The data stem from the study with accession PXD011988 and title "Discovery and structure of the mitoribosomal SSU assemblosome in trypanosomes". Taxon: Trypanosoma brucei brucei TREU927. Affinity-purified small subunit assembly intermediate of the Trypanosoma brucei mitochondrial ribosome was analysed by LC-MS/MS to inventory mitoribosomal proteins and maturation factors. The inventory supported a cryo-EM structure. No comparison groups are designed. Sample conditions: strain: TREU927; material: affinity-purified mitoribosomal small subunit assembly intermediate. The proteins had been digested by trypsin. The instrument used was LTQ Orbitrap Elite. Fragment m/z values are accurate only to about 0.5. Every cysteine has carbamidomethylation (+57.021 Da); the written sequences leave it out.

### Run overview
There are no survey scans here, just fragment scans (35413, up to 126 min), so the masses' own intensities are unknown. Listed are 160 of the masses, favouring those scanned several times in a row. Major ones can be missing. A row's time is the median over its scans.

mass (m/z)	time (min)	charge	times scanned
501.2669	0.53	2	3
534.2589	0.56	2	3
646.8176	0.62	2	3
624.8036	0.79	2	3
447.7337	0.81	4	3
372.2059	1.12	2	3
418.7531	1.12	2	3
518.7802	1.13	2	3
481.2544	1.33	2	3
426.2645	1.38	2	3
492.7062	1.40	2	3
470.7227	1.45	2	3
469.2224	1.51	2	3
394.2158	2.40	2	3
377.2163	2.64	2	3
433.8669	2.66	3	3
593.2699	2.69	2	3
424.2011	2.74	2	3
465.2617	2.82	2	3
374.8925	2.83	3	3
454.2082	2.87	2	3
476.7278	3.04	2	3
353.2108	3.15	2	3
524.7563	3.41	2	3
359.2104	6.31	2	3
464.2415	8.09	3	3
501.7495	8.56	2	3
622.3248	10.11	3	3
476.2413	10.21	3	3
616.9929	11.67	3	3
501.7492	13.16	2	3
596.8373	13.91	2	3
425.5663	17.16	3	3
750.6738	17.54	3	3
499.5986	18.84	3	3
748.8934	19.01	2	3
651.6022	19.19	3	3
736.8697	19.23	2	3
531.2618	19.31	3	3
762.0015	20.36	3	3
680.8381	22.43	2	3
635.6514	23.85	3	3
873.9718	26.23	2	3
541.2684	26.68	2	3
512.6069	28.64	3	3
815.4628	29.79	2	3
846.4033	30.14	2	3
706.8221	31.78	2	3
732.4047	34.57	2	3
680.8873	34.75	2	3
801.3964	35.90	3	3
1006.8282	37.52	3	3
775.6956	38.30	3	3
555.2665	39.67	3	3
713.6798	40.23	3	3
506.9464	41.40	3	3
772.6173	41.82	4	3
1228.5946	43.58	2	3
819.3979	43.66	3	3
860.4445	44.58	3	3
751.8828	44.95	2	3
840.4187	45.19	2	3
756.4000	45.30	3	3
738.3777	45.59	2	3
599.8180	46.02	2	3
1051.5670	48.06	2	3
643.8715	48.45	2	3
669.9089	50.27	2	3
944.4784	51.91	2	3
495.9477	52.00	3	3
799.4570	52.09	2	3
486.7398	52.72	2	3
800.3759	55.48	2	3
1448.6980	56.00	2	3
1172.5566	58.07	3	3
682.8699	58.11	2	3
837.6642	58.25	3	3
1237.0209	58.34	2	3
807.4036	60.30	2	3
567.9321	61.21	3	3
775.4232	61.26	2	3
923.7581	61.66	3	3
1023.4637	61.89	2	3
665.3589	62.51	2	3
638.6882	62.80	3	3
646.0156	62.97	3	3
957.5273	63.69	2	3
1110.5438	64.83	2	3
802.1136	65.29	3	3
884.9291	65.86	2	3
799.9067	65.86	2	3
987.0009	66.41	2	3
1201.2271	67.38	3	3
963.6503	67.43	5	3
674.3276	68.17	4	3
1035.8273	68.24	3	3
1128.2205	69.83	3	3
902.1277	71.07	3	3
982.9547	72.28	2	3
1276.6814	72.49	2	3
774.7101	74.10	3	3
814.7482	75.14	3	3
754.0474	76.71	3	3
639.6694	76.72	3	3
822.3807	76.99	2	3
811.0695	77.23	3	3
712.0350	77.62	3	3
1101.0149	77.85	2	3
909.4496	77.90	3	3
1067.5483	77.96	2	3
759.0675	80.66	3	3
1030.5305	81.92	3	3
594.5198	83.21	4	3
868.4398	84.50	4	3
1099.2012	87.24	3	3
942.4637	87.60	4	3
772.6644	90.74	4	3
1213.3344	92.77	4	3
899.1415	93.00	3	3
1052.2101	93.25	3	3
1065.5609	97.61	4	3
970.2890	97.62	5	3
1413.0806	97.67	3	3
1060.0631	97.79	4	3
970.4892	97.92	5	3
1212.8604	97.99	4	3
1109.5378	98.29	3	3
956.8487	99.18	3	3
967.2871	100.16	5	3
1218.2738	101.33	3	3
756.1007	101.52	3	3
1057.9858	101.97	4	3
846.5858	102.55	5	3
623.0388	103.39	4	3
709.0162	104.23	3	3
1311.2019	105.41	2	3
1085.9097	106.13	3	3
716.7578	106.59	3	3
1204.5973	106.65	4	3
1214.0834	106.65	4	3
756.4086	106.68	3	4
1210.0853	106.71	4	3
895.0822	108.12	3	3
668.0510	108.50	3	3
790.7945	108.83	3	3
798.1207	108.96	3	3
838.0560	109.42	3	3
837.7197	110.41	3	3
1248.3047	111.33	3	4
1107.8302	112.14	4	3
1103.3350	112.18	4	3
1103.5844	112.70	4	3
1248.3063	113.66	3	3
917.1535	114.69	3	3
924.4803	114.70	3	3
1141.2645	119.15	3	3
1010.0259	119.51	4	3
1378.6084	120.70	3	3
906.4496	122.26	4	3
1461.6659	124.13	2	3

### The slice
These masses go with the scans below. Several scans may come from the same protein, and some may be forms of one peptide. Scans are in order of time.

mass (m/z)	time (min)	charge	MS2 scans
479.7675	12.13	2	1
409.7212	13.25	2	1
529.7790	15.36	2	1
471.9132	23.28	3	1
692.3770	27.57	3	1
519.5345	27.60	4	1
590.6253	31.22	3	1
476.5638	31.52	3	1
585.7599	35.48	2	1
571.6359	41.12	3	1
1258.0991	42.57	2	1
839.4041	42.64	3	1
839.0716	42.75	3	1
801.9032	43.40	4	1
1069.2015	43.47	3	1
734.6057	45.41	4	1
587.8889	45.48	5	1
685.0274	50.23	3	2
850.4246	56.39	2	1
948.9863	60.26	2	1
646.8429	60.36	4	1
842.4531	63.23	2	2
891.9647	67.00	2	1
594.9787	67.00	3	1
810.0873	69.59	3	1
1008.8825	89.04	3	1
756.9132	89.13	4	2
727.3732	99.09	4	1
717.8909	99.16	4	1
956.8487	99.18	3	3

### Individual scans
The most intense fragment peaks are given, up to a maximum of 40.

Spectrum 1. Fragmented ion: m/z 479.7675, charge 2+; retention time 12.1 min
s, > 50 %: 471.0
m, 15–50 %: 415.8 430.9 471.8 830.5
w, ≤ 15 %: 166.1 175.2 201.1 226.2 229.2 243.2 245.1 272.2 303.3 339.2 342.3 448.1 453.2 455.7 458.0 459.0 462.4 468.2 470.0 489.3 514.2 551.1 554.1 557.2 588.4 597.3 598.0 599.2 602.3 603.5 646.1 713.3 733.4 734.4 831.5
Identified fragments: {"175.2": "y1 +R", "303.3": "y2 +Q", "489.3": "y3 +W", "602.3": "y4 +L", "733.4": "y5 +M", "830.5": "y6 +P", "415.8": "y6++", "226.2": "b2 +KP", "339.2": "b3-H2O", "471.0": "precursor-H2O++", "471.8": "precursor-NH3++", "603.5": "y4 iso1", "734.4": "y5 iso1", "831.5": "y6 iso1"}
Top hit: KPMLWQR [high, 95%]
From: Uncharacterized protein (Tb05.1P6.850, Q57ZP1)

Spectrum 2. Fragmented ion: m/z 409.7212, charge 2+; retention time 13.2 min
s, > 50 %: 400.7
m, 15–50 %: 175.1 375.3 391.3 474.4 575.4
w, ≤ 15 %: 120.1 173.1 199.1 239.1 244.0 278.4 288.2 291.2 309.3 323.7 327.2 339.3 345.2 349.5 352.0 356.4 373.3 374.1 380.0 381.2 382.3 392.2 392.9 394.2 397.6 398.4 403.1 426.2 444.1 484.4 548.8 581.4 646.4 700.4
Identified fragments: {"175.1": "y1 +R", "288.2": "y2 +L", "375.3": "y3 +S", "474.4": "y4 +V", "575.4": "y5 +T", "646.4": "y6 +A", "323.7": "y6++", "173.1": "b2 +N(+0.98)G", "244.0": "b3 +A", "345.2": "b4 +T", "444.1": "b5 +V", "327.2": "b4-H2O", "426.2": "b5-H2O", "400.7": "precursor-H2O++"}
Top hit: N(+0.98)GATVSLR [very high, 99%]
From: Uncharacterized protein (Tb05.1P6.850, Q57ZP1)

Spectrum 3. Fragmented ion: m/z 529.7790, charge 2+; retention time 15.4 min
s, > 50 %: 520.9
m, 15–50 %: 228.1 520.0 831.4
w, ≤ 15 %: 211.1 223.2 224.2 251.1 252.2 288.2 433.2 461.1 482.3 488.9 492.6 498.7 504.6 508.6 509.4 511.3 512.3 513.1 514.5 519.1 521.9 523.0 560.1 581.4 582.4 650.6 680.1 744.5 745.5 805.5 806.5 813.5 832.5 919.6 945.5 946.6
Identified fragments: {"482.3": "y4", "581.4": "y5 +V", "744.5": "y6 +Y", "831.4": "y7 +S", "945.5": "y8 +N", "228.1": "b2 +IN", "813.5": "y7-H2O", "211.1": "b2-NH3", "461.1": "b4-NH3", "520.9": "precursor-H2O++", "582.4": "y5 iso1", "832.5": "y7 iso1", "946.6": "y8 iso1"}
Top hit: INSYVATYK [very high, 99%]
From: Uncharacterized protein (Tb05.1P6.850, Q57ZP1)

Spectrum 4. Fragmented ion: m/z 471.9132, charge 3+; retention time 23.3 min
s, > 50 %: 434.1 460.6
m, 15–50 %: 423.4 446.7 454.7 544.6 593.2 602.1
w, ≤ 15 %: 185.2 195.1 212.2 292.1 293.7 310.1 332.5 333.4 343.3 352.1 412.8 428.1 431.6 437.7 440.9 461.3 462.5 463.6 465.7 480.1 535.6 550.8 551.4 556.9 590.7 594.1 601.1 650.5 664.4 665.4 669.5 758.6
Identified fragments: {"343.3": "y6++", "423.4": "y7++ +C", "480.1": "y8++ +L", "544.6": "y9++ +E", "602.1": "y10++ +D", "650.5": "y11++ +P", "434.1": "y11+++", "212.2": "b2 +NP", "195.1": "b2-NH3", "310.1": "b3-NH3", "428.1": "a4 or y11-H2O+++"}
Top hit: NPDELCVAALRR [very high, 98%]
From: Uncharacterized protein (Tb05.1P6.850, Q57ZP1)

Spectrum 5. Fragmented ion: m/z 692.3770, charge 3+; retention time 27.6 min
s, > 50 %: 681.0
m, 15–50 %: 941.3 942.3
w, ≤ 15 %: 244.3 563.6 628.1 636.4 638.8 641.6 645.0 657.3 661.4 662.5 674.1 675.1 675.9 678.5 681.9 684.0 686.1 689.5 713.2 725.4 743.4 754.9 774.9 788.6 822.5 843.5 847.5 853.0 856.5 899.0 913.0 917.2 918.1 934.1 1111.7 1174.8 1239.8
Identified fragments: {"244.3": "y2 +PK", "822.5": "y7", "661.4": "y11++", "941.3": "y16++", "563.6": "b10++"}
Top hit: GHGIYLIYHAQHSILQPK [very high, 99%]
From: Uncharacterized protein (Tb05.1P6.850, Q57ZP1)

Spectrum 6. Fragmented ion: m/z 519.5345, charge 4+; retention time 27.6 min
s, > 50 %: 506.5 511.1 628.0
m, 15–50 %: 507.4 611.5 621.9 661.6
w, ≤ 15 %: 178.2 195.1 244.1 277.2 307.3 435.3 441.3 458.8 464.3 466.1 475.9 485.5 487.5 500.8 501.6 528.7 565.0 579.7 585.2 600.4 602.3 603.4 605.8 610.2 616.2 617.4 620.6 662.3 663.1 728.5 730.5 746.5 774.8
Identified fragments: {"244.1": "y2 +PK", "485.5": "y4 +LQ", "475.9": "y8++", "511.1": "y9++ +A", "661.6": "y11++ +YH", "774.8": "y13++ +LI", "195.1": "b2 +GH", "611.5": "b16+++", "730.5": "b13-H2O++"}
Top hit: GHGIYLIYHAQHSILQPK [very high, 99%]
From: Uncharacterized protein (Tb05.1P6.850, Q57ZP1)

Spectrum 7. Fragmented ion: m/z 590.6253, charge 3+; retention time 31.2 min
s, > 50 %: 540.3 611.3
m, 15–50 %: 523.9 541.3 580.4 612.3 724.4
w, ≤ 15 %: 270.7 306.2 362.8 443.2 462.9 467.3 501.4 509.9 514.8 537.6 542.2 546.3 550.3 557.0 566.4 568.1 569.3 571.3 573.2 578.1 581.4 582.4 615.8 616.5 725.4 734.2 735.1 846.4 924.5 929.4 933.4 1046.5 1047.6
Identified fragments: {"306.2": "y2 +MR", "443.2": "y3 +H", "540.3": "y4 +P", "270.7": "y4++", "611.3": "y5 +A", "724.4": "y6 +L", "362.8": "y6++", "924.5": "y8 +SL", "462.9": "y8++", "846.4": "b6", "933.4": "b7 +S", "467.3": "b7++", "1046.5": "b8 +L", "523.9": "b8++", "580.4": "b9++ +L", "615.8": "b10++ +A", "514.8": "b8-H2O++", "571.3": "b9-H2O++", "541.3": "y4 iso1", "612.3": "y5 iso1", "725.4": "y6 iso1", "1047.6": "b8 iso1"}
Top hit: WRDCEVSLLAPHMR [very high, 99%]
From: Uncharacterized protein (Tb05.1P6.850, Q57ZP1)

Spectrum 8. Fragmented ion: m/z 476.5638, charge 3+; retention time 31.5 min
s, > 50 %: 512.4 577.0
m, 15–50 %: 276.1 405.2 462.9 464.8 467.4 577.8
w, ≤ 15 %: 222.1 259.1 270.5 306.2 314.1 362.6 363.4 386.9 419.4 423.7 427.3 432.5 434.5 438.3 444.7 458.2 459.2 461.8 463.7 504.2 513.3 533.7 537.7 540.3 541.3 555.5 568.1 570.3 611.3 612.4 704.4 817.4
Against scan 7, this peptide measures about 342.18 Da lighter. The peaks in common include scan 7's y2, y4, y5, y6++ and y8++. Shifted by that mass, divided by the ion's charge: that scan's b6 to 504.2 (b4 here), b8 to 704.4 (b6 here), b10++ to 444.7 (b8++ here).
Identified fragments: {"306.2": "y2 +MR", "222.1": "y3++ +H", "540.3": "y4 +P", "611.3": "y5 +A", "362.6": "y6++ +L", "419.4": "y7++ +L", "462.9": "y8++ +S", "512.4": "y9++ +V", "577.0": "y10++ +E", "438.3": "y11+++ +C", "276.1": "b2 +DC", "405.2": "b3 +E", "504.2": "b4 +V", "704.4": "b6 +SL", "817.4": "b7 +L", "444.7": "b8++ +A", "568.1": "y10-H2O++", "541.3": "y4 iso1", "612.4": "y5 iso1"}
Top hit: DCEVSLLAPHMR [very high, 99%]
From: Uncharacterized protein (Tb05.1P6.850, Q57ZP1)

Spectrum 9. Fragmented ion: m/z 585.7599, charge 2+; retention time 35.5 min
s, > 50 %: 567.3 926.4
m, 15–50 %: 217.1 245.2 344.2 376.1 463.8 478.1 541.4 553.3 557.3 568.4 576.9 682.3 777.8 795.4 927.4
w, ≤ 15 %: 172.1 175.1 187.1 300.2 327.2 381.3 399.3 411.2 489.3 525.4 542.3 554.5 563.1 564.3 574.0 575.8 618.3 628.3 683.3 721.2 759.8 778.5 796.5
Identified fragments: {"175.1": "y1 +R", "553.3": "y4 +CMS", "682.3": "y5 +E", "795.4": "y6 +L", "926.4": "y7 +M", "463.8": "y7++", "245.2": "b2 +MI", "376.1": "b3 +M", "489.3": "b4 +L", "618.3": "b5 +E", "217.1": "a2", "576.9": "precursor-H2O++", "683.3": "y5 iso1", "796.5": "y6 iso1", "927.4": "y7 iso1"}
Top hit: MIMLECMSR [very high, 99%]
From: Uncharacterized protein (Tb05.1P6.850, Q57ZP1)

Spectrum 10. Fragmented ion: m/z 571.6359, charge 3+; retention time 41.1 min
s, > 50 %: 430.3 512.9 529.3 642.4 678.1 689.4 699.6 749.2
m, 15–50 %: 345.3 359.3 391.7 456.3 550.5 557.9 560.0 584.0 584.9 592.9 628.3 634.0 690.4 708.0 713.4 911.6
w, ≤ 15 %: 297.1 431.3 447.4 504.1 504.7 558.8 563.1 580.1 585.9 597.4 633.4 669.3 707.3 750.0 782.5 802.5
Identified fragments: {"359.3": "y3 +ALR", "430.3": "y4 +A", "529.3": "y5 +V", "689.4": "y6 +C", "345.3": "y6++", "802.5": "y7 +L", "707.3": "y12++", "782.5": "b6", "391.7": "b6++", "911.6": "b7 +E", "512.9": "b8++ +L", "592.9": "b9++ +C", "642.4": "b10++ +V", "678.1": "b11++ +A", "713.4": "b12++ +A", "447.4": "b7-H2O++", "584.0": "b9-H2O++", "633.4": "b10-H2O++", "456.3": "b3 or b7++", "431.3": "y4 iso1", "690.4": "y6 iso1"}
Top hit: WLRNPDELCVAALR [very high, 99%]
From: Uncharacterized protein (Tb05.1P6.850, Q57ZP1)

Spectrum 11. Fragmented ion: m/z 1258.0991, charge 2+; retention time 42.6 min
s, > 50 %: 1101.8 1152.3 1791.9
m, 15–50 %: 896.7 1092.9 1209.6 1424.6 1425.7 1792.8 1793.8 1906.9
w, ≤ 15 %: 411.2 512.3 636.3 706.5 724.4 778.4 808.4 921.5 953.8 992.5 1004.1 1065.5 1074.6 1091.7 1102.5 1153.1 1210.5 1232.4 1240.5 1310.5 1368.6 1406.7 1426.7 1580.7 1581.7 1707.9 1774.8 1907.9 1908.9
Identified fragments: {"636.3": "y5", "808.4": "y7 +GD", "921.5": "y8 +L", "1065.5": "y10 +GS", "1209.6": "y12 +GS", "1310.5": "y13 +T", "1424.6": "y15 +GG", "1580.7": "y17 +GV", "1791.9": "y19 +PN", "896.7": "y19++", "1906.9": "y20 +D", "1101.8": "y23++ +PVV", "1152.3": "y24++ +T", "411.2": "b4", "724.4": "b7 +VVD", "992.5": "b10 +PNG", "1091.7": "b11 +V", "1707.9": "b19", "1406.7": "y15-H2O", "1774.8": "y19-NH3", "706.5": "b7-H2O", "1074.6": "b11-NH3", "1210.5": "y12 iso1", "1425.7": "y15 iso1", "1581.7": "y17 iso1", "1792.8": "y19 iso1", "1907.9": "y20 iso1"}
Top hit: LVTPVVDPNGVGGTGSGSLGDENMDK [very high, 99%]
From: Uncharacterized protein (Tb05.1P6.850, Q57ZP1)

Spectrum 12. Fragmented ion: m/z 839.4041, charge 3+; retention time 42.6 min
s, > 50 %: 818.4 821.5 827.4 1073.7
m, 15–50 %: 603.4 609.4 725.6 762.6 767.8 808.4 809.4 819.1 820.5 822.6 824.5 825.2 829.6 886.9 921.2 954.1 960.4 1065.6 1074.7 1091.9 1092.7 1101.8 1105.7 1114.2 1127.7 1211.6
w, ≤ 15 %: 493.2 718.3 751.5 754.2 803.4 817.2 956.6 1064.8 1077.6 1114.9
Identified fragments: {"751.5": "y6", "808.4": "y7 +G", "921.2": "y8 +L", "1065.6": "y10 +GS", "762.6": "y16++", "954.1": "y20++", "1101.8": "y23++ +PVV", "609.4": "b6", "821.5": "b8 +DP", "603.4": "b13++", "1127.7": "b24++", "803.4": "b8-H2O", "1073.7": "b11-H2O", "809.4": "y7 iso1", "822.6": "b8 iso1", "1074.7": "b11-H2O iso1"}
Top hit: LVTPVVDPNGVGGTGSGSLGDENMDK picked at isotope +1 [high, 85%]
From: Uncharacterized protein (Tb05.1P6.850, Q57ZP1)

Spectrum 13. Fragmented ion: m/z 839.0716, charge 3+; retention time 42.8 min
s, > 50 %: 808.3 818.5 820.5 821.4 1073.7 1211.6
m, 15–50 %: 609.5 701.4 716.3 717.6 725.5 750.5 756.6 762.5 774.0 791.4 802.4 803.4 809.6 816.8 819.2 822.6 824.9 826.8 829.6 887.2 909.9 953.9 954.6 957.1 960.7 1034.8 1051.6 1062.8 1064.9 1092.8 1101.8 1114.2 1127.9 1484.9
Identified fragments: {"808.3": "y7", "762.5": "y16++", "953.9": "y20++", "1101.8": "y23++ +PVV", "609.5": "b6", "821.4": "b8 +DP", "1127.9": "b24++", "803.4": "b8-H2O"}
Top hit: LVTPVVDPNGVGGTGSGSLGDENMDK [low, 60%]
From: Uncharacterized protein (Tb05.1P6.850, Q57ZP1), if the peptide is right

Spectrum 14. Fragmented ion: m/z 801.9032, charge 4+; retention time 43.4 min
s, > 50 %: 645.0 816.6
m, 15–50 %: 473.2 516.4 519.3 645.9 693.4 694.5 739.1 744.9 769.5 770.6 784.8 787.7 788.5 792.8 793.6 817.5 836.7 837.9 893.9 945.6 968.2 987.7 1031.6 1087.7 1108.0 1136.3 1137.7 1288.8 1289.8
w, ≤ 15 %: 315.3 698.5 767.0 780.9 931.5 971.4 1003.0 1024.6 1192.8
Identified fragments: {"1031.6": "y9", "516.4": "y9++", "767.0": "y13++", "816.6": "y14++ +V", "1108.0": "y20++", "739.1": "y20+++", "698.5": "b6", "694.5": "b13++", "787.7": "b15++ +AD", "645.0": "b18+++ +VME", "1087.7": "b20++ +LQ", "1288.8": "a12", "836.7": "y23+++ or b16++", "1136.3": "b21++ or y21++"}
Top hit: LRTDIVHVGPIDAADVMELQPSEGHDHPR [high, 90%]
From: Uncharacterized protein (Tb05.1P6.850, Q57ZP1)

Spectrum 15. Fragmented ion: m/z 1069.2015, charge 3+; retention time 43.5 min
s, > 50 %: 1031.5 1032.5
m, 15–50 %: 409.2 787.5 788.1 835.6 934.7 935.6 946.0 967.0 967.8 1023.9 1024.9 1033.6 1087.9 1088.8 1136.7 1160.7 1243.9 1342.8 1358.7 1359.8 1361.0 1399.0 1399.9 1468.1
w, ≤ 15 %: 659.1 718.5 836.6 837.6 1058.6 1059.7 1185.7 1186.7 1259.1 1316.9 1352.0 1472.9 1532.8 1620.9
Identified fragments: {"409.2": "y3 +HPR", "718.5": "y6 +GHD", "1031.5": "y9 +PSE", "1532.8": "y13", "1185.7": "y22++", "1468.1": "y27++", "835.6": "b7", "934.7": "b8 +V", "1316.9": "b12", "659.1": "b12++", "787.5": "b15++ +AAD", "967.0": "b18++ +VME", "1023.9": "b19++ +L", "1087.9": "b20++ +Q", "1399.0": "b26++", "836.6": "b7 iso1", "935.6": "b8 iso1", "1032.5": "y9 iso1"}
Top hit: LRTDIVHVGPIDAADVMELQPSEGHDHPR picked at isotope +1 [high, 90%]
From: Uncharacterized protein (Tb05.1P6.850, Q57ZP1)

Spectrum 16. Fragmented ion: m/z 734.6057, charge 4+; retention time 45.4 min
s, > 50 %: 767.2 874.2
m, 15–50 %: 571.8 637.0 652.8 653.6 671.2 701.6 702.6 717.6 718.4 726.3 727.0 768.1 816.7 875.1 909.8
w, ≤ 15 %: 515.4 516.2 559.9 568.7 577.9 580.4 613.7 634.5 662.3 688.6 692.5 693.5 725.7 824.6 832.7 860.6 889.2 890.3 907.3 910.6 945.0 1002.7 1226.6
Compared with scan 14, the neutral mass is about 269.19 Da lighter. The peaks in common include that scan's y13++ and y14++. Moved by the same mass, divided by the ion's charge: that scan's b13++ to 559.9 (b11++ here), b15++ to 652.8 (b13++ here).
Identified fragments: {"580.4": "y10++", "637.0": "y11++ +L", "701.6": "y12++ +E", "767.2": "y13++ +M", "816.7": "y14++ +V", "874.2": "y15++ +D", "909.8": "y16++ +A", "945.0": "y17++ +A", "1002.7": "y18++ +D", "907.3": "y25+++", "559.9": "b11++", "652.8": "b13++ +AD", "832.7": "b16++ +VME", "889.2": "b17++ +L", "693.5": "b14-H2O++"}
Top hit: TDIVHVGPIDAADVMELQPSEGHDHPR [high, 90%]
From: Uncharacterized protein (Tb05.1P6.850, Q57ZP1)

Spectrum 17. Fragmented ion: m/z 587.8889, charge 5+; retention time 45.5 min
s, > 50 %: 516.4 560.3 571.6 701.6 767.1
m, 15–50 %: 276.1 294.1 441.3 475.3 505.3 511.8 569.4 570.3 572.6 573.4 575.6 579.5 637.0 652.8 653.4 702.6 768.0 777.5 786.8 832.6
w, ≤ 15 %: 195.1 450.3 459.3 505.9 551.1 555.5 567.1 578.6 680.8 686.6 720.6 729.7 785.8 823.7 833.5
The same neutral mass as scan 16, at another charge and at about the same time. Shared peaks include that scan's b13++, b16++, y11++, y12++ and y13++.
Identified fragments: {"516.4": "y9++", "637.0": "y11++ +LQ", "701.6": "y12++ +E", "767.1": "y13++ +M", "511.8": "y13+++", "652.8": "b13++", "832.6": "b16++ +VME"}
Top hit: TDIVHVGPIDAADVMELQPSEGHDHPR [low, 60%]
From: Uncharacterized protein (Tb05.1P6.850, Q57ZP1), if the peptide is right

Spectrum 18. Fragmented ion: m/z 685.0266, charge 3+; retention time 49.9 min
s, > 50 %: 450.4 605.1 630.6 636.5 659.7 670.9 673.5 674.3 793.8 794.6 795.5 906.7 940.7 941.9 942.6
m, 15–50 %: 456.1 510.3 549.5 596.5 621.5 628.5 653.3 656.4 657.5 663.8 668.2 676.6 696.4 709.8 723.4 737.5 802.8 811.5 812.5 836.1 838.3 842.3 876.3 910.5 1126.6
Identified fragments: {"450.4": "y3 +FQR", "636.5": "y4 +W", "737.5": "y5 +T", "794.6": "y6 +G", "596.5": "b6", "811.5": "b8 +SQ", "456.1": "b9++ +V", "630.6": "b12++ +EGY", "709.8": "b14++ +GT", "802.8": "b15++ +W", "876.3": "b16++ +F", "1126.6": "y9-NH3"}
Top hit: RGVIAVSQVEGYGTWFQR [high, 90%]
From: Uncharacterized protein (Tb05.1P6.850, Q57ZP1)

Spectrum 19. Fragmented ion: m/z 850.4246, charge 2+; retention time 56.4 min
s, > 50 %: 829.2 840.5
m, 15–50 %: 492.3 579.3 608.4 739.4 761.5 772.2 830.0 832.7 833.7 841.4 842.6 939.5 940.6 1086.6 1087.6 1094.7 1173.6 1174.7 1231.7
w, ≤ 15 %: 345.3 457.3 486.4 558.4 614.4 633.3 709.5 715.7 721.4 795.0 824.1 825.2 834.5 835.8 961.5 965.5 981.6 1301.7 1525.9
Identified fragments: {"345.3": "y3 +GIR", "492.3": "y4 +F", "579.3": "y5 +S", "739.4": "y6 +C", "840.5": "y7 +T", "939.5": "y8 +V", "1086.6": "y9 +F", "1173.6": "y10 +S", "1301.7": "y11 +Q", "614.4": "b6", "761.5": "b7 +F", "961.5": "b9 +VT", "1525.9": "b14", "721.4": "y6-H2O", "940.6": "y8 iso1", "1087.6": "y9 iso1", "1174.7": "y10 iso1"}
Top hit: GLVEQSFVTCSFGIR [very high, 99%]
From: Uncharacterized protein (Tb05.1P6.850, Q57ZP1)

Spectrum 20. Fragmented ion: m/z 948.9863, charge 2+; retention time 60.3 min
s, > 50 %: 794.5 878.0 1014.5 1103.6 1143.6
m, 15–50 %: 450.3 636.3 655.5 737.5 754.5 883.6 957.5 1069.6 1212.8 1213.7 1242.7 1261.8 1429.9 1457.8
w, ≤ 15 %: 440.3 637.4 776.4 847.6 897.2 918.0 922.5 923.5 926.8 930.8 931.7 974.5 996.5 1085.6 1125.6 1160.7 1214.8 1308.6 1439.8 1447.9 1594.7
Relative to scan 18, the neutral mass is about 156.10 Da lighter. Recurring here: that scan's y3, y4, y5 and y6. Moved by the same mass: that scan's b6 to 440.3 (b5 here), b8 to 655.5 (b7 here).
Identified fragments: {"450.3": "y3 +FQR", "636.3": "y4 +W", "737.5": "y5 +T", "794.5": "y6 +G", "957.5": "y7 +Y", "1014.5": "y8 +G", "1143.6": "y9 +E", "1242.7": "y10 +V", "1457.8": "y12 +SQ", "440.3": "b5", "655.5": "b7 +SQ", "754.5": "b8 +V", "883.6": "b9 +E", "1103.6": "b11 +GY", "1160.7": "b12 +G", "1261.8": "b13 +T", "1447.9": "b14 +W", "776.4": "y6-H2O", "996.5": "y8-H2O", "1125.6": "y9-H2O", "1439.8": "y12-H2O", "1085.6": "b11-H2O"}
Top hit: GVIAVSQVEGYGTWFQR [very high, 99%]
From: Uncharacterized protein (Tb05.1P6.850, Q57ZP1)

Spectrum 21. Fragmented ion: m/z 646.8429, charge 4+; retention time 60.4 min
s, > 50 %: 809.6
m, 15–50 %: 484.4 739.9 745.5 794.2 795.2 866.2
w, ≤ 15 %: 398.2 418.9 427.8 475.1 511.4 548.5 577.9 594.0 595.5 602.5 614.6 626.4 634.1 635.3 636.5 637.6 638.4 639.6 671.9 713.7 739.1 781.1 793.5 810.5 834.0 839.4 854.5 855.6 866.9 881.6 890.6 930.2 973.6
Identified fragments: {"671.9": "y12++", "745.5": "y13++ +F", "781.1": "y14++ +A", "809.6": "y15++ +G", "866.2": "y16++ +L", "930.2": "y17++ +Q", "973.6": "y18++ +S", "398.2": "b4", "511.4": "b5 +L", "854.5": "b8 +QSQ", "484.4": "b9++ +L", "739.1": "b14++", "855.6": "b8 iso1"}
Top hit: RIGALQSQLGAFAYDLVDPHEVGK [very high, 99%]
From: Uncharacterized protein (Tb05.1P6.850, Q57ZP1)

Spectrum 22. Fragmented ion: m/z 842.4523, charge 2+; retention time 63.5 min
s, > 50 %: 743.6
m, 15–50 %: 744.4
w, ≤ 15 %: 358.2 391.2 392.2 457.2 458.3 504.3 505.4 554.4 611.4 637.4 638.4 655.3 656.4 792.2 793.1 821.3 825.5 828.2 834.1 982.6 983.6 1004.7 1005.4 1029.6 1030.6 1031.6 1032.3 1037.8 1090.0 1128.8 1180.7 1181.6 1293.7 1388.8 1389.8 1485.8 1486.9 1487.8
Identified fragments: {"391.2": "y3 +PFK", "504.3": "y4 +L", "1029.6": "y9", "1388.8": "y12 +PYV", "1485.8": "y13 +P", "743.6": "y13++", "792.2": "y14++ +P", "655.3": "b6", "1180.7": "b11", "1293.7": "b12 +L", "637.4": "b6-H2O", "505.4": "y4 iso1", "656.4": "b6 iso1", "1030.6": "y9 iso1", "1181.6": "b11 iso1", "1389.8": "y12 iso1", "1486.9": "y13 iso1"}
Top hit: TPPPYVPLEADLPFK [very high, 99%]
From: Uncharacterized protein (Tb05.1P6.850, Q57ZP1)

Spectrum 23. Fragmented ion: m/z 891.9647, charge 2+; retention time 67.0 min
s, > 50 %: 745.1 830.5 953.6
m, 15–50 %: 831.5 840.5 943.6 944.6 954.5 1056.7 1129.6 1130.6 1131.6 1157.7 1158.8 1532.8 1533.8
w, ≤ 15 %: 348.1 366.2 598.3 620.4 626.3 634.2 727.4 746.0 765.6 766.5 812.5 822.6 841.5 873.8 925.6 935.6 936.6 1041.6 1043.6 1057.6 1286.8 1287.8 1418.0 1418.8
Identified fragments: {"620.4": "y5", "830.5": "y7 +PL", "943.6": "y8 +L", "1056.7": "y9 +L", "1157.7": "y10 +T", "1286.8": "y11 +E", "1418.0": "y12 +M", "1532.8": "y13 +D", "366.2": "b3 +HID", "626.3": "b5 +ME", "727.4": "b6 +T", "840.5": "b7 +L", "953.6": "b8 +L", "348.1": "b3-H2O", "822.6": "b7-H2O", "935.6": "b8-H2O", "598.3": "a5", "831.5": "y7 iso1", "841.5": "b7 iso1", "944.6": "y8 iso1", "954.5": "b8 iso1", "1057.6": "y9 iso1", "1158.8": "y10 iso1", "1287.8": "y11 iso1", "1533.8": "y13 iso1"}
Top hit: HIDMETLLPLSWATR [very high, 99%]
From: Uncharacterized protein (Tb05.1P6.850, Q57ZP1)

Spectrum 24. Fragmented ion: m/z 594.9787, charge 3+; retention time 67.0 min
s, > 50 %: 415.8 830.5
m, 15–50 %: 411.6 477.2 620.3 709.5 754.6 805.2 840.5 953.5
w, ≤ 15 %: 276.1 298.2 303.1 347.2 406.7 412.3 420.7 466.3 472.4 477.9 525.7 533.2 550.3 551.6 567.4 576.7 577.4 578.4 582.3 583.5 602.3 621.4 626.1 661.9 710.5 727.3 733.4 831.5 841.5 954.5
The same neutral mass as scan 23, in a different charge state and at about the same time. The peaks in common include scan 23's b6, b7, b8, y5 and y7.
Identified fragments: {"276.1": "y2 +TR", "347.2": "y3 +A", "533.2": "y4 +W", "620.3": "y5 +S", "733.4": "y6 +L", "830.5": "y7 +P", "415.8": "y7++", "472.4": "y8++ +L", "709.5": "y12++", "727.3": "b6", "840.5": "b7 +L", "420.7": "b7++", "953.5": "b8 +L", "477.2": "b8++", "525.7": "b9++ +P", "582.3": "b10++ +L", "754.6": "b13++ +SWA", "805.2": "b14++ +T", "602.3": "y5-H2O", "406.7": "y7-H2O++", "411.6": "b7-H2O++", "621.4": "y5 iso1", "831.5": "y7 iso1", "841.5": "b7 iso1", "954.5": "b8 iso1"}
Top hit: HIDMETLLPLSWATR [very high, 99%]
From: Uncharacterized protein (Tb05.1P6.850, Q57ZP1)

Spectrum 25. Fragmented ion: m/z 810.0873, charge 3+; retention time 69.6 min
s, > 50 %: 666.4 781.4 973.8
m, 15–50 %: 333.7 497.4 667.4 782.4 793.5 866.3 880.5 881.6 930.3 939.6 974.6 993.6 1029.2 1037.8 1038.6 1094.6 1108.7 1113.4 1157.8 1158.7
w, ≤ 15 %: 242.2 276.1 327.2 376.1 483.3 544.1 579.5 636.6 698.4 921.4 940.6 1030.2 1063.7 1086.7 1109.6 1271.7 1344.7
Compared with scan 21, the neutral mass is about 156.10 Da lighter. The peaks in common include that scan's y16++, y17++ and y18++. Moved by the same mass: that scan's b4 to 242.2 (b3 here), b8 to 698.4 (b7 here).
Identified fragments: {"666.4": "y6", "333.7": "y6++", "781.4": "y7 +D", "880.5": "y8 +V", "993.6": "y9 +L", "1108.7": "y10 +D", "1271.7": "y11 +Y", "636.6": "y11++", "866.3": "y16++", "930.3": "y17++ +Q", "973.8": "y18++ +S", "1037.8": "y19++ +Q", "242.2": "b3 +IGA", "483.3": "b5 +LQ", "698.4": "b7 +SQ", "939.6": "b10 +LGA", "1086.7": "b11 +F", "544.1": "b11++", "1157.8": "b12 +A", "579.5": "b12++", "1063.7": "b20++", "1113.4": "b21++ +V", "793.5": "b8-H2O", "497.4": "y9++ or y13+++", "667.4": "y6 iso1", "782.4": "y7 iso1", "881.6": "y8 iso1", "940.6": "b10 iso1", "1109.6": "y10 iso1", "1158.7": "b12 iso1"}
Top hit: IGALQSQLGAFAYDLVDPHEVGK [very high, 99%]
From: Uncharacterized protein (Tb05.1P6.850, Q57ZP1)

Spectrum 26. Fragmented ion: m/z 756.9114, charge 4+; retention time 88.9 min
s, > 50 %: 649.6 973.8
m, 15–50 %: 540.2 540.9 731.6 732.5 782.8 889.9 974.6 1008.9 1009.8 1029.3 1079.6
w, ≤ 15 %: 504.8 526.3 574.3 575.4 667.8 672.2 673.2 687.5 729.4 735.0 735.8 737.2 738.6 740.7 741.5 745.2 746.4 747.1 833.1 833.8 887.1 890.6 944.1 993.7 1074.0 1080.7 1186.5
Identified fragments: {"747.1": "y14++", "782.8": "y15++ +A", "833.1": "y16++ +T", "973.8": "y19++ +PAI", "649.6": "y19+++", "673.2": "y20+++ +A", "1074.0": "y21++ +E", "504.8": "b8++", "1079.6": "b9 +A", "540.2": "b9++", "731.6": "b13++", "1186.5": "b22++", "889.9": "y17++ or b25+++", "1080.7": "b9 iso1"}
Top hit: RLYLGEFEAPAITALDAVQQLAHASALR [high, 90%]
From: Uncharacterized protein (Tb05.1P6.850, Q57ZP1)

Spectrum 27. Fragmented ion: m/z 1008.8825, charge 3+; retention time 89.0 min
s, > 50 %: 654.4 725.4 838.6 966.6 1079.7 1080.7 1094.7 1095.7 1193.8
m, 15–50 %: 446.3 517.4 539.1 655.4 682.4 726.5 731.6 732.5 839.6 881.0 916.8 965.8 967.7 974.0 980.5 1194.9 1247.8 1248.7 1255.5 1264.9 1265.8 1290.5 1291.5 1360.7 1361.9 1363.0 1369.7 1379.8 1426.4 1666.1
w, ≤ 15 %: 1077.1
Same neutral mass as scan 26, in a different charge state and at about the same time. Shared peaks include that scan's b9, b13++ and y19++.
Identified fragments: {"446.3": "y4", "517.4": "y5 +A", "654.4": "y6 +H", "725.4": "y7 +A", "838.6": "y8 +L", "966.6": "y9 +Q", "1094.7": "y10 +Q", "1193.8": "y11 +V", "1264.9": "y12 +A", "1379.8": "y13 +D", "974.0": "y19++", "732.5": "b6", "1079.7": "b9 +FEA", "1247.8": "b11 +PA", "731.6": "b13++ +IT", "916.8": "b17++", "1290.5": "b24++", "980.5": "a8", "655.4": "y6 iso1", "726.5": "y7 iso1", "839.6": "y8 iso1", "967.7": "y9 iso1", "1095.7": "y10 iso1", "1194.9": "y11 iso1", "1248.7": "b11 iso1", "1265.8": "y12 iso1"}
Top hit: RLYLGEFEAPAITALDAVQQLAHASALR [very high, 99%]
From: Uncharacterized protein (Tb05.1P6.850, Q57ZP1)

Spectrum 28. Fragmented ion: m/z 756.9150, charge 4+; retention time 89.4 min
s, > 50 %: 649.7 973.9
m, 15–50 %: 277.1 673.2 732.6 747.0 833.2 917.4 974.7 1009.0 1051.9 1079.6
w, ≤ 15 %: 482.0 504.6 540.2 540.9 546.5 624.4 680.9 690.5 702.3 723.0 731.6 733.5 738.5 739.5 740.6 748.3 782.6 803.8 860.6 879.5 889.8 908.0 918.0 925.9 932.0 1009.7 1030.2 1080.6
Same neutral mass as scan 27, in a different charge state and at about the same time. Recurring here: scan 27's b6, b9, b13++ and y19++.
Identified fragments: {"690.5": "y13++", "747.0": "y14++ +L", "782.6": "y15++ +A", "833.2": "y16++ +T", "973.9": "y19++ +PAI", "649.7": "y19+++", "1009.0": "y20++ +A", "546.5": "b4", "732.6": "b6 +GE", "879.5": "b7 +F", "1079.6": "b9 +EA", "624.4": "b11++ +PA", "680.9": "b12++ +I", "731.6": "b13++ +T", "1030.2": "b19++", "860.6": "b24+++", "889.8": "y17++ or b25+++", "733.5": "b6 iso1", "1080.6": "b9 iso1"}
Top hit: RLYLGEFEAPAITALDAVQQLAHASALR [high, 90%]
From: Uncharacterized protein (Tb05.1P6.850, Q57ZP1)

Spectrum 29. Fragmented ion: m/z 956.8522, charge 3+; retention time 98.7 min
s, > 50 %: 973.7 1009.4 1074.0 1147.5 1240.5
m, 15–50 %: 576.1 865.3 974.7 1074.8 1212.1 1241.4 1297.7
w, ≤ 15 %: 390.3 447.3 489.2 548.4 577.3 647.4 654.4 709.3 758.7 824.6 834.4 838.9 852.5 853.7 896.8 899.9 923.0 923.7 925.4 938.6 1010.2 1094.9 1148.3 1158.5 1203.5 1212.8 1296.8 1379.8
Relative to scan 26, the neutral mass is about 156.08 Da lighter. Shared peaks include that scan's y19++ and y21++. Moved by the same mass: that scan's b9 to 923.7 (b8 here).
Identified fragments: {"654.4": "y6", "1379.8": "y13", "925.4": "y18++", "973.7": "y19++ +P", "1009.4": "y20++ +A", "1074.0": "y21++ +E", "1147.5": "y22++ +F", "1240.5": "y24++ +GE", "1296.8": "y25++ +L", "390.3": "b3 +LYL", "447.3": "b4 +G", "852.5": "b7 +EFE", "923.7": "b8 +A", "834.4": "b7-H2O", "1212.1": "b23++ or y23++", "853.7": "b7 iso1"}
Top hit: LYLGEFEAPAITALDAVQQLAHASALR [high, 90%]
From: Uncharacterized protein (Tb05.1P6.850, Q57ZP1)

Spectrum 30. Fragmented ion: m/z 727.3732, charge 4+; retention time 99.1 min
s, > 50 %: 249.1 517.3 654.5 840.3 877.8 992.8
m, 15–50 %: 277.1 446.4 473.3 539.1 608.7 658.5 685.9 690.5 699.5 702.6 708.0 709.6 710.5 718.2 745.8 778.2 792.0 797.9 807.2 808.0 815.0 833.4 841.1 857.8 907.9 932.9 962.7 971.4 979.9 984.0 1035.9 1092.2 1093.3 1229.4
Identified fragments: {"446.4": "y4", "517.3": "y5 +A", "654.5": "y6 +H", "709.6": "y13++", "473.3": "y13+++", "992.8": "y19++", "685.9": "y20+++ +A", "778.2": "y22+++ +FE", "877.8": "y25+++ +LGE", "277.1": "b2 +LY", "745.8": "b14++", "857.8": "b16++ +D(+37.95)A", "971.4": "b18++ +VQ", "815.0": "y23-H2O+++", "249.1": "a2", "984.0": "y19-NH3++ or y19-H2O++"}
Top hit: LYLGEFEAPAITALDAVQQLAHASALR with a calcium ion in place of two protons (+37.947 Da); the site is not settled [low, 40%]
From: Uncharacterized protein (Tb05.1P6.850, Q57ZP1), if the peptide is right

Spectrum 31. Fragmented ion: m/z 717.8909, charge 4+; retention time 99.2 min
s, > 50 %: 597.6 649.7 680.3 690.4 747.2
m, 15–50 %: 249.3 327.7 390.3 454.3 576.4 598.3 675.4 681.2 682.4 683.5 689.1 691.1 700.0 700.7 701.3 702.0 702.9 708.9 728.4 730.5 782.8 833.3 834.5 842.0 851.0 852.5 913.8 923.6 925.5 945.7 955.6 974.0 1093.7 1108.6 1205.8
Same neutral mass as scan 29, at another charge and at about the same time. The peaks in common include scan 29's b3, b7, b8, y18++ and y19++.
Identified fragments: {"327.7": "y6++", "597.6": "y11++", "690.4": "y13++ +DA", "747.2": "y14++ +L", "782.8": "y15++ +A", "833.3": "y16++ +T", "925.5": "y18++ +AI", "974.0": "y19++ +P", "649.7": "y19+++", "390.3": "b3 +LYL", "576.4": "b5 +GE", "852.5": "b7 +FE", "923.6": "b8 +A", "689.1": "b13++", "680.3": "b13-H2O++", "249.3": "a2"}
Top hit: LYLGEFEAPAITALDAVQQLAHASALR [high, 90%]
From: Uncharacterized protein (Tb05.1P6.850, Q57ZP1)

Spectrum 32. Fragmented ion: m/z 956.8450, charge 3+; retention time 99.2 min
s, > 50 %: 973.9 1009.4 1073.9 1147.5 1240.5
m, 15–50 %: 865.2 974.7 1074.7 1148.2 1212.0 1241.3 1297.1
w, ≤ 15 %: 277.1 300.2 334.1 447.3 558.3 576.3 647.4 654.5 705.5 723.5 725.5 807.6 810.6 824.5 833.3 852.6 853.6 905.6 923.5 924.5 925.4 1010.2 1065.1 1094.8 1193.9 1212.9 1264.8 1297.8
The same neutral mass as scan 31, in a different charge state and at about the same time. Recurring here: scan 31's b5, b7, b8, y16++ and y19++.
Identified fragments: {"654.5": "y6", "725.5": "y7 +A", "1094.8": "y10 +QQL", "1193.9": "y11 +V", "1264.8": "y12 +A", "833.3": "y16++", "973.9": "y19++ +PAI", "1009.4": "y20++ +A", "1073.9": "y21++ +E", "1147.5": "y22++ +F", "1212.0": "y23++ +E", "1240.5": "y24++ +G", "1297.1": "y25++ +L", "865.2": "y25+++", "277.1": "b2 +LY", "447.3": "b4 +LG", "576.3": "b5 +E", "723.5": "b6 +F", "852.6": "b7 +E", "923.5": "b8 +A", "558.3": "b5-H2O", "705.5": "b6-H2O", "905.6": "b8-H2O", "853.6": "b7 iso1", "924.5": "b8 iso1"}
Top hit: LYLGEFEAPAITALDAVQQLAHASALR [very high, 99%]
From: Uncharacterized protein (Tb05.1P6.850, Q57ZP1)

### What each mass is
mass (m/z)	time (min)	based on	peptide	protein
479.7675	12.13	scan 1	KPMLWQR	Tb05.1P6.850
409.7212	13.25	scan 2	N(+0.98)GATVSLR	Tb05.1P6.850
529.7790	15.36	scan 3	INSYVATYK	Tb05.1P6.850
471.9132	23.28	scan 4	NPDELCVAALRR	Tb05.1P6.850
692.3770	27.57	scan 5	GHGIYLIYHAQHSILQPK	Tb05.1P6.850
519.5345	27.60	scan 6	GHGIYLIYHAQHSILQPK	Tb05.1P6.850
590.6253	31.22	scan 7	WRDCEVSLLAPHMR	Tb05.1P6.850
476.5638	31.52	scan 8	DCEVSLLAPHMR	Tb05.1P6.850
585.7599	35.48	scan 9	MIMLECMSR	Tb05.1P6.850
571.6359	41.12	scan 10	WLRNPDELCVAALR	Tb05.1P6.850
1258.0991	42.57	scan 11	LVTPVVDPNGVGGTGSGSLGDENMDK	Tb05.1P6.850
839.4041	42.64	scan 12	LVTPVVDPNGVGGTGSGSLGDENMDK picked at isotope +1	Tb05.1P6.850
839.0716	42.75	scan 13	LVTPVVDPNGVGGTGSGSLGDENMDK (uncertain)	Tb05.1P6.850, if the peptide is right
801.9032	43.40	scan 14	LRTDIVHVGPIDAADVMELQPSEGHDHPR	Tb05.1P6.850
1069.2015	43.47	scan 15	LRTDIVHVGPIDAADVMELQPSEGHDHPR picked at isotope +1	Tb05.1P6.850
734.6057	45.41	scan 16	TDIVHVGPIDAADVMELQPSEGHDHPR	Tb05.1P6.850
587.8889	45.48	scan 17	TDIVHVGPIDAADVMELQPSEGHDHPR (uncertain)	Tb05.1P6.850, if the peptide is right
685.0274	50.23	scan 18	RGVIAVSQVEGYGTWFQR	Tb05.1P6.850
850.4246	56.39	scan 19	GLVEQSFVTCSFGIR	Tb05.1P6.850
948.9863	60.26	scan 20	GVIAVSQVEGYGTWFQR	Tb05.1P6.850
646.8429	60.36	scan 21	RIGALQSQLGAFAYDLVDPHEVGK	Tb05.1P6.850
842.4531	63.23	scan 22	TPPPYVPLEADLPFK	Tb05.1P6.850
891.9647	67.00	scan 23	HIDMETLLPLSWATR	Tb05.1P6.850
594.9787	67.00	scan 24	HIDMETLLPLSWATR	Tb05.1P6.850
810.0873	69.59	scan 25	IGALQSQLGAFAYDLVDPHEVGK	Tb05.1P6.850
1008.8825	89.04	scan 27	RLYLGEFEAPAITALDAVQQLAHASALR	Tb05.1P6.850
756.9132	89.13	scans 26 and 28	RLYLGEFEAPAITALDAVQQLAHASALR	Tb05.1P6.850
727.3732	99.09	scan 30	LYLGEFEAPAITALDAVQQLAHASALR + a calcium ion in place of two protons (+37.947 Da) (site open) (only a guess)	Tb05.1P6.850, if the peptide is right
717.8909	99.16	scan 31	LYLGEFEAPAITALDAVQQLAHASALR	Tb05.1P6.850
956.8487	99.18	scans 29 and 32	LYLGEFEAPAITALDAVQQLAHASALR	Tb05.1P6.850

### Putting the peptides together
- Scans 1, 2, 3, 4, 5, 6, 7, 8, 9, 10, 11, 12, 14, 15, 16, 18, 19, 20, 21, 22, 23, 24, 25, 26, 27, 28, 29, 31 and 32: 21 peptides of Uncharacterized protein (Tb05.1P6.850, Q57ZP1). These scans cover residues 51-58, 89-103, 110-118, 196-204, 217-249, 253-281, 294-318, 321-358, 383-410 and 413-468 of its 629 residues. Scans 13, 17 and 30 may belong here too.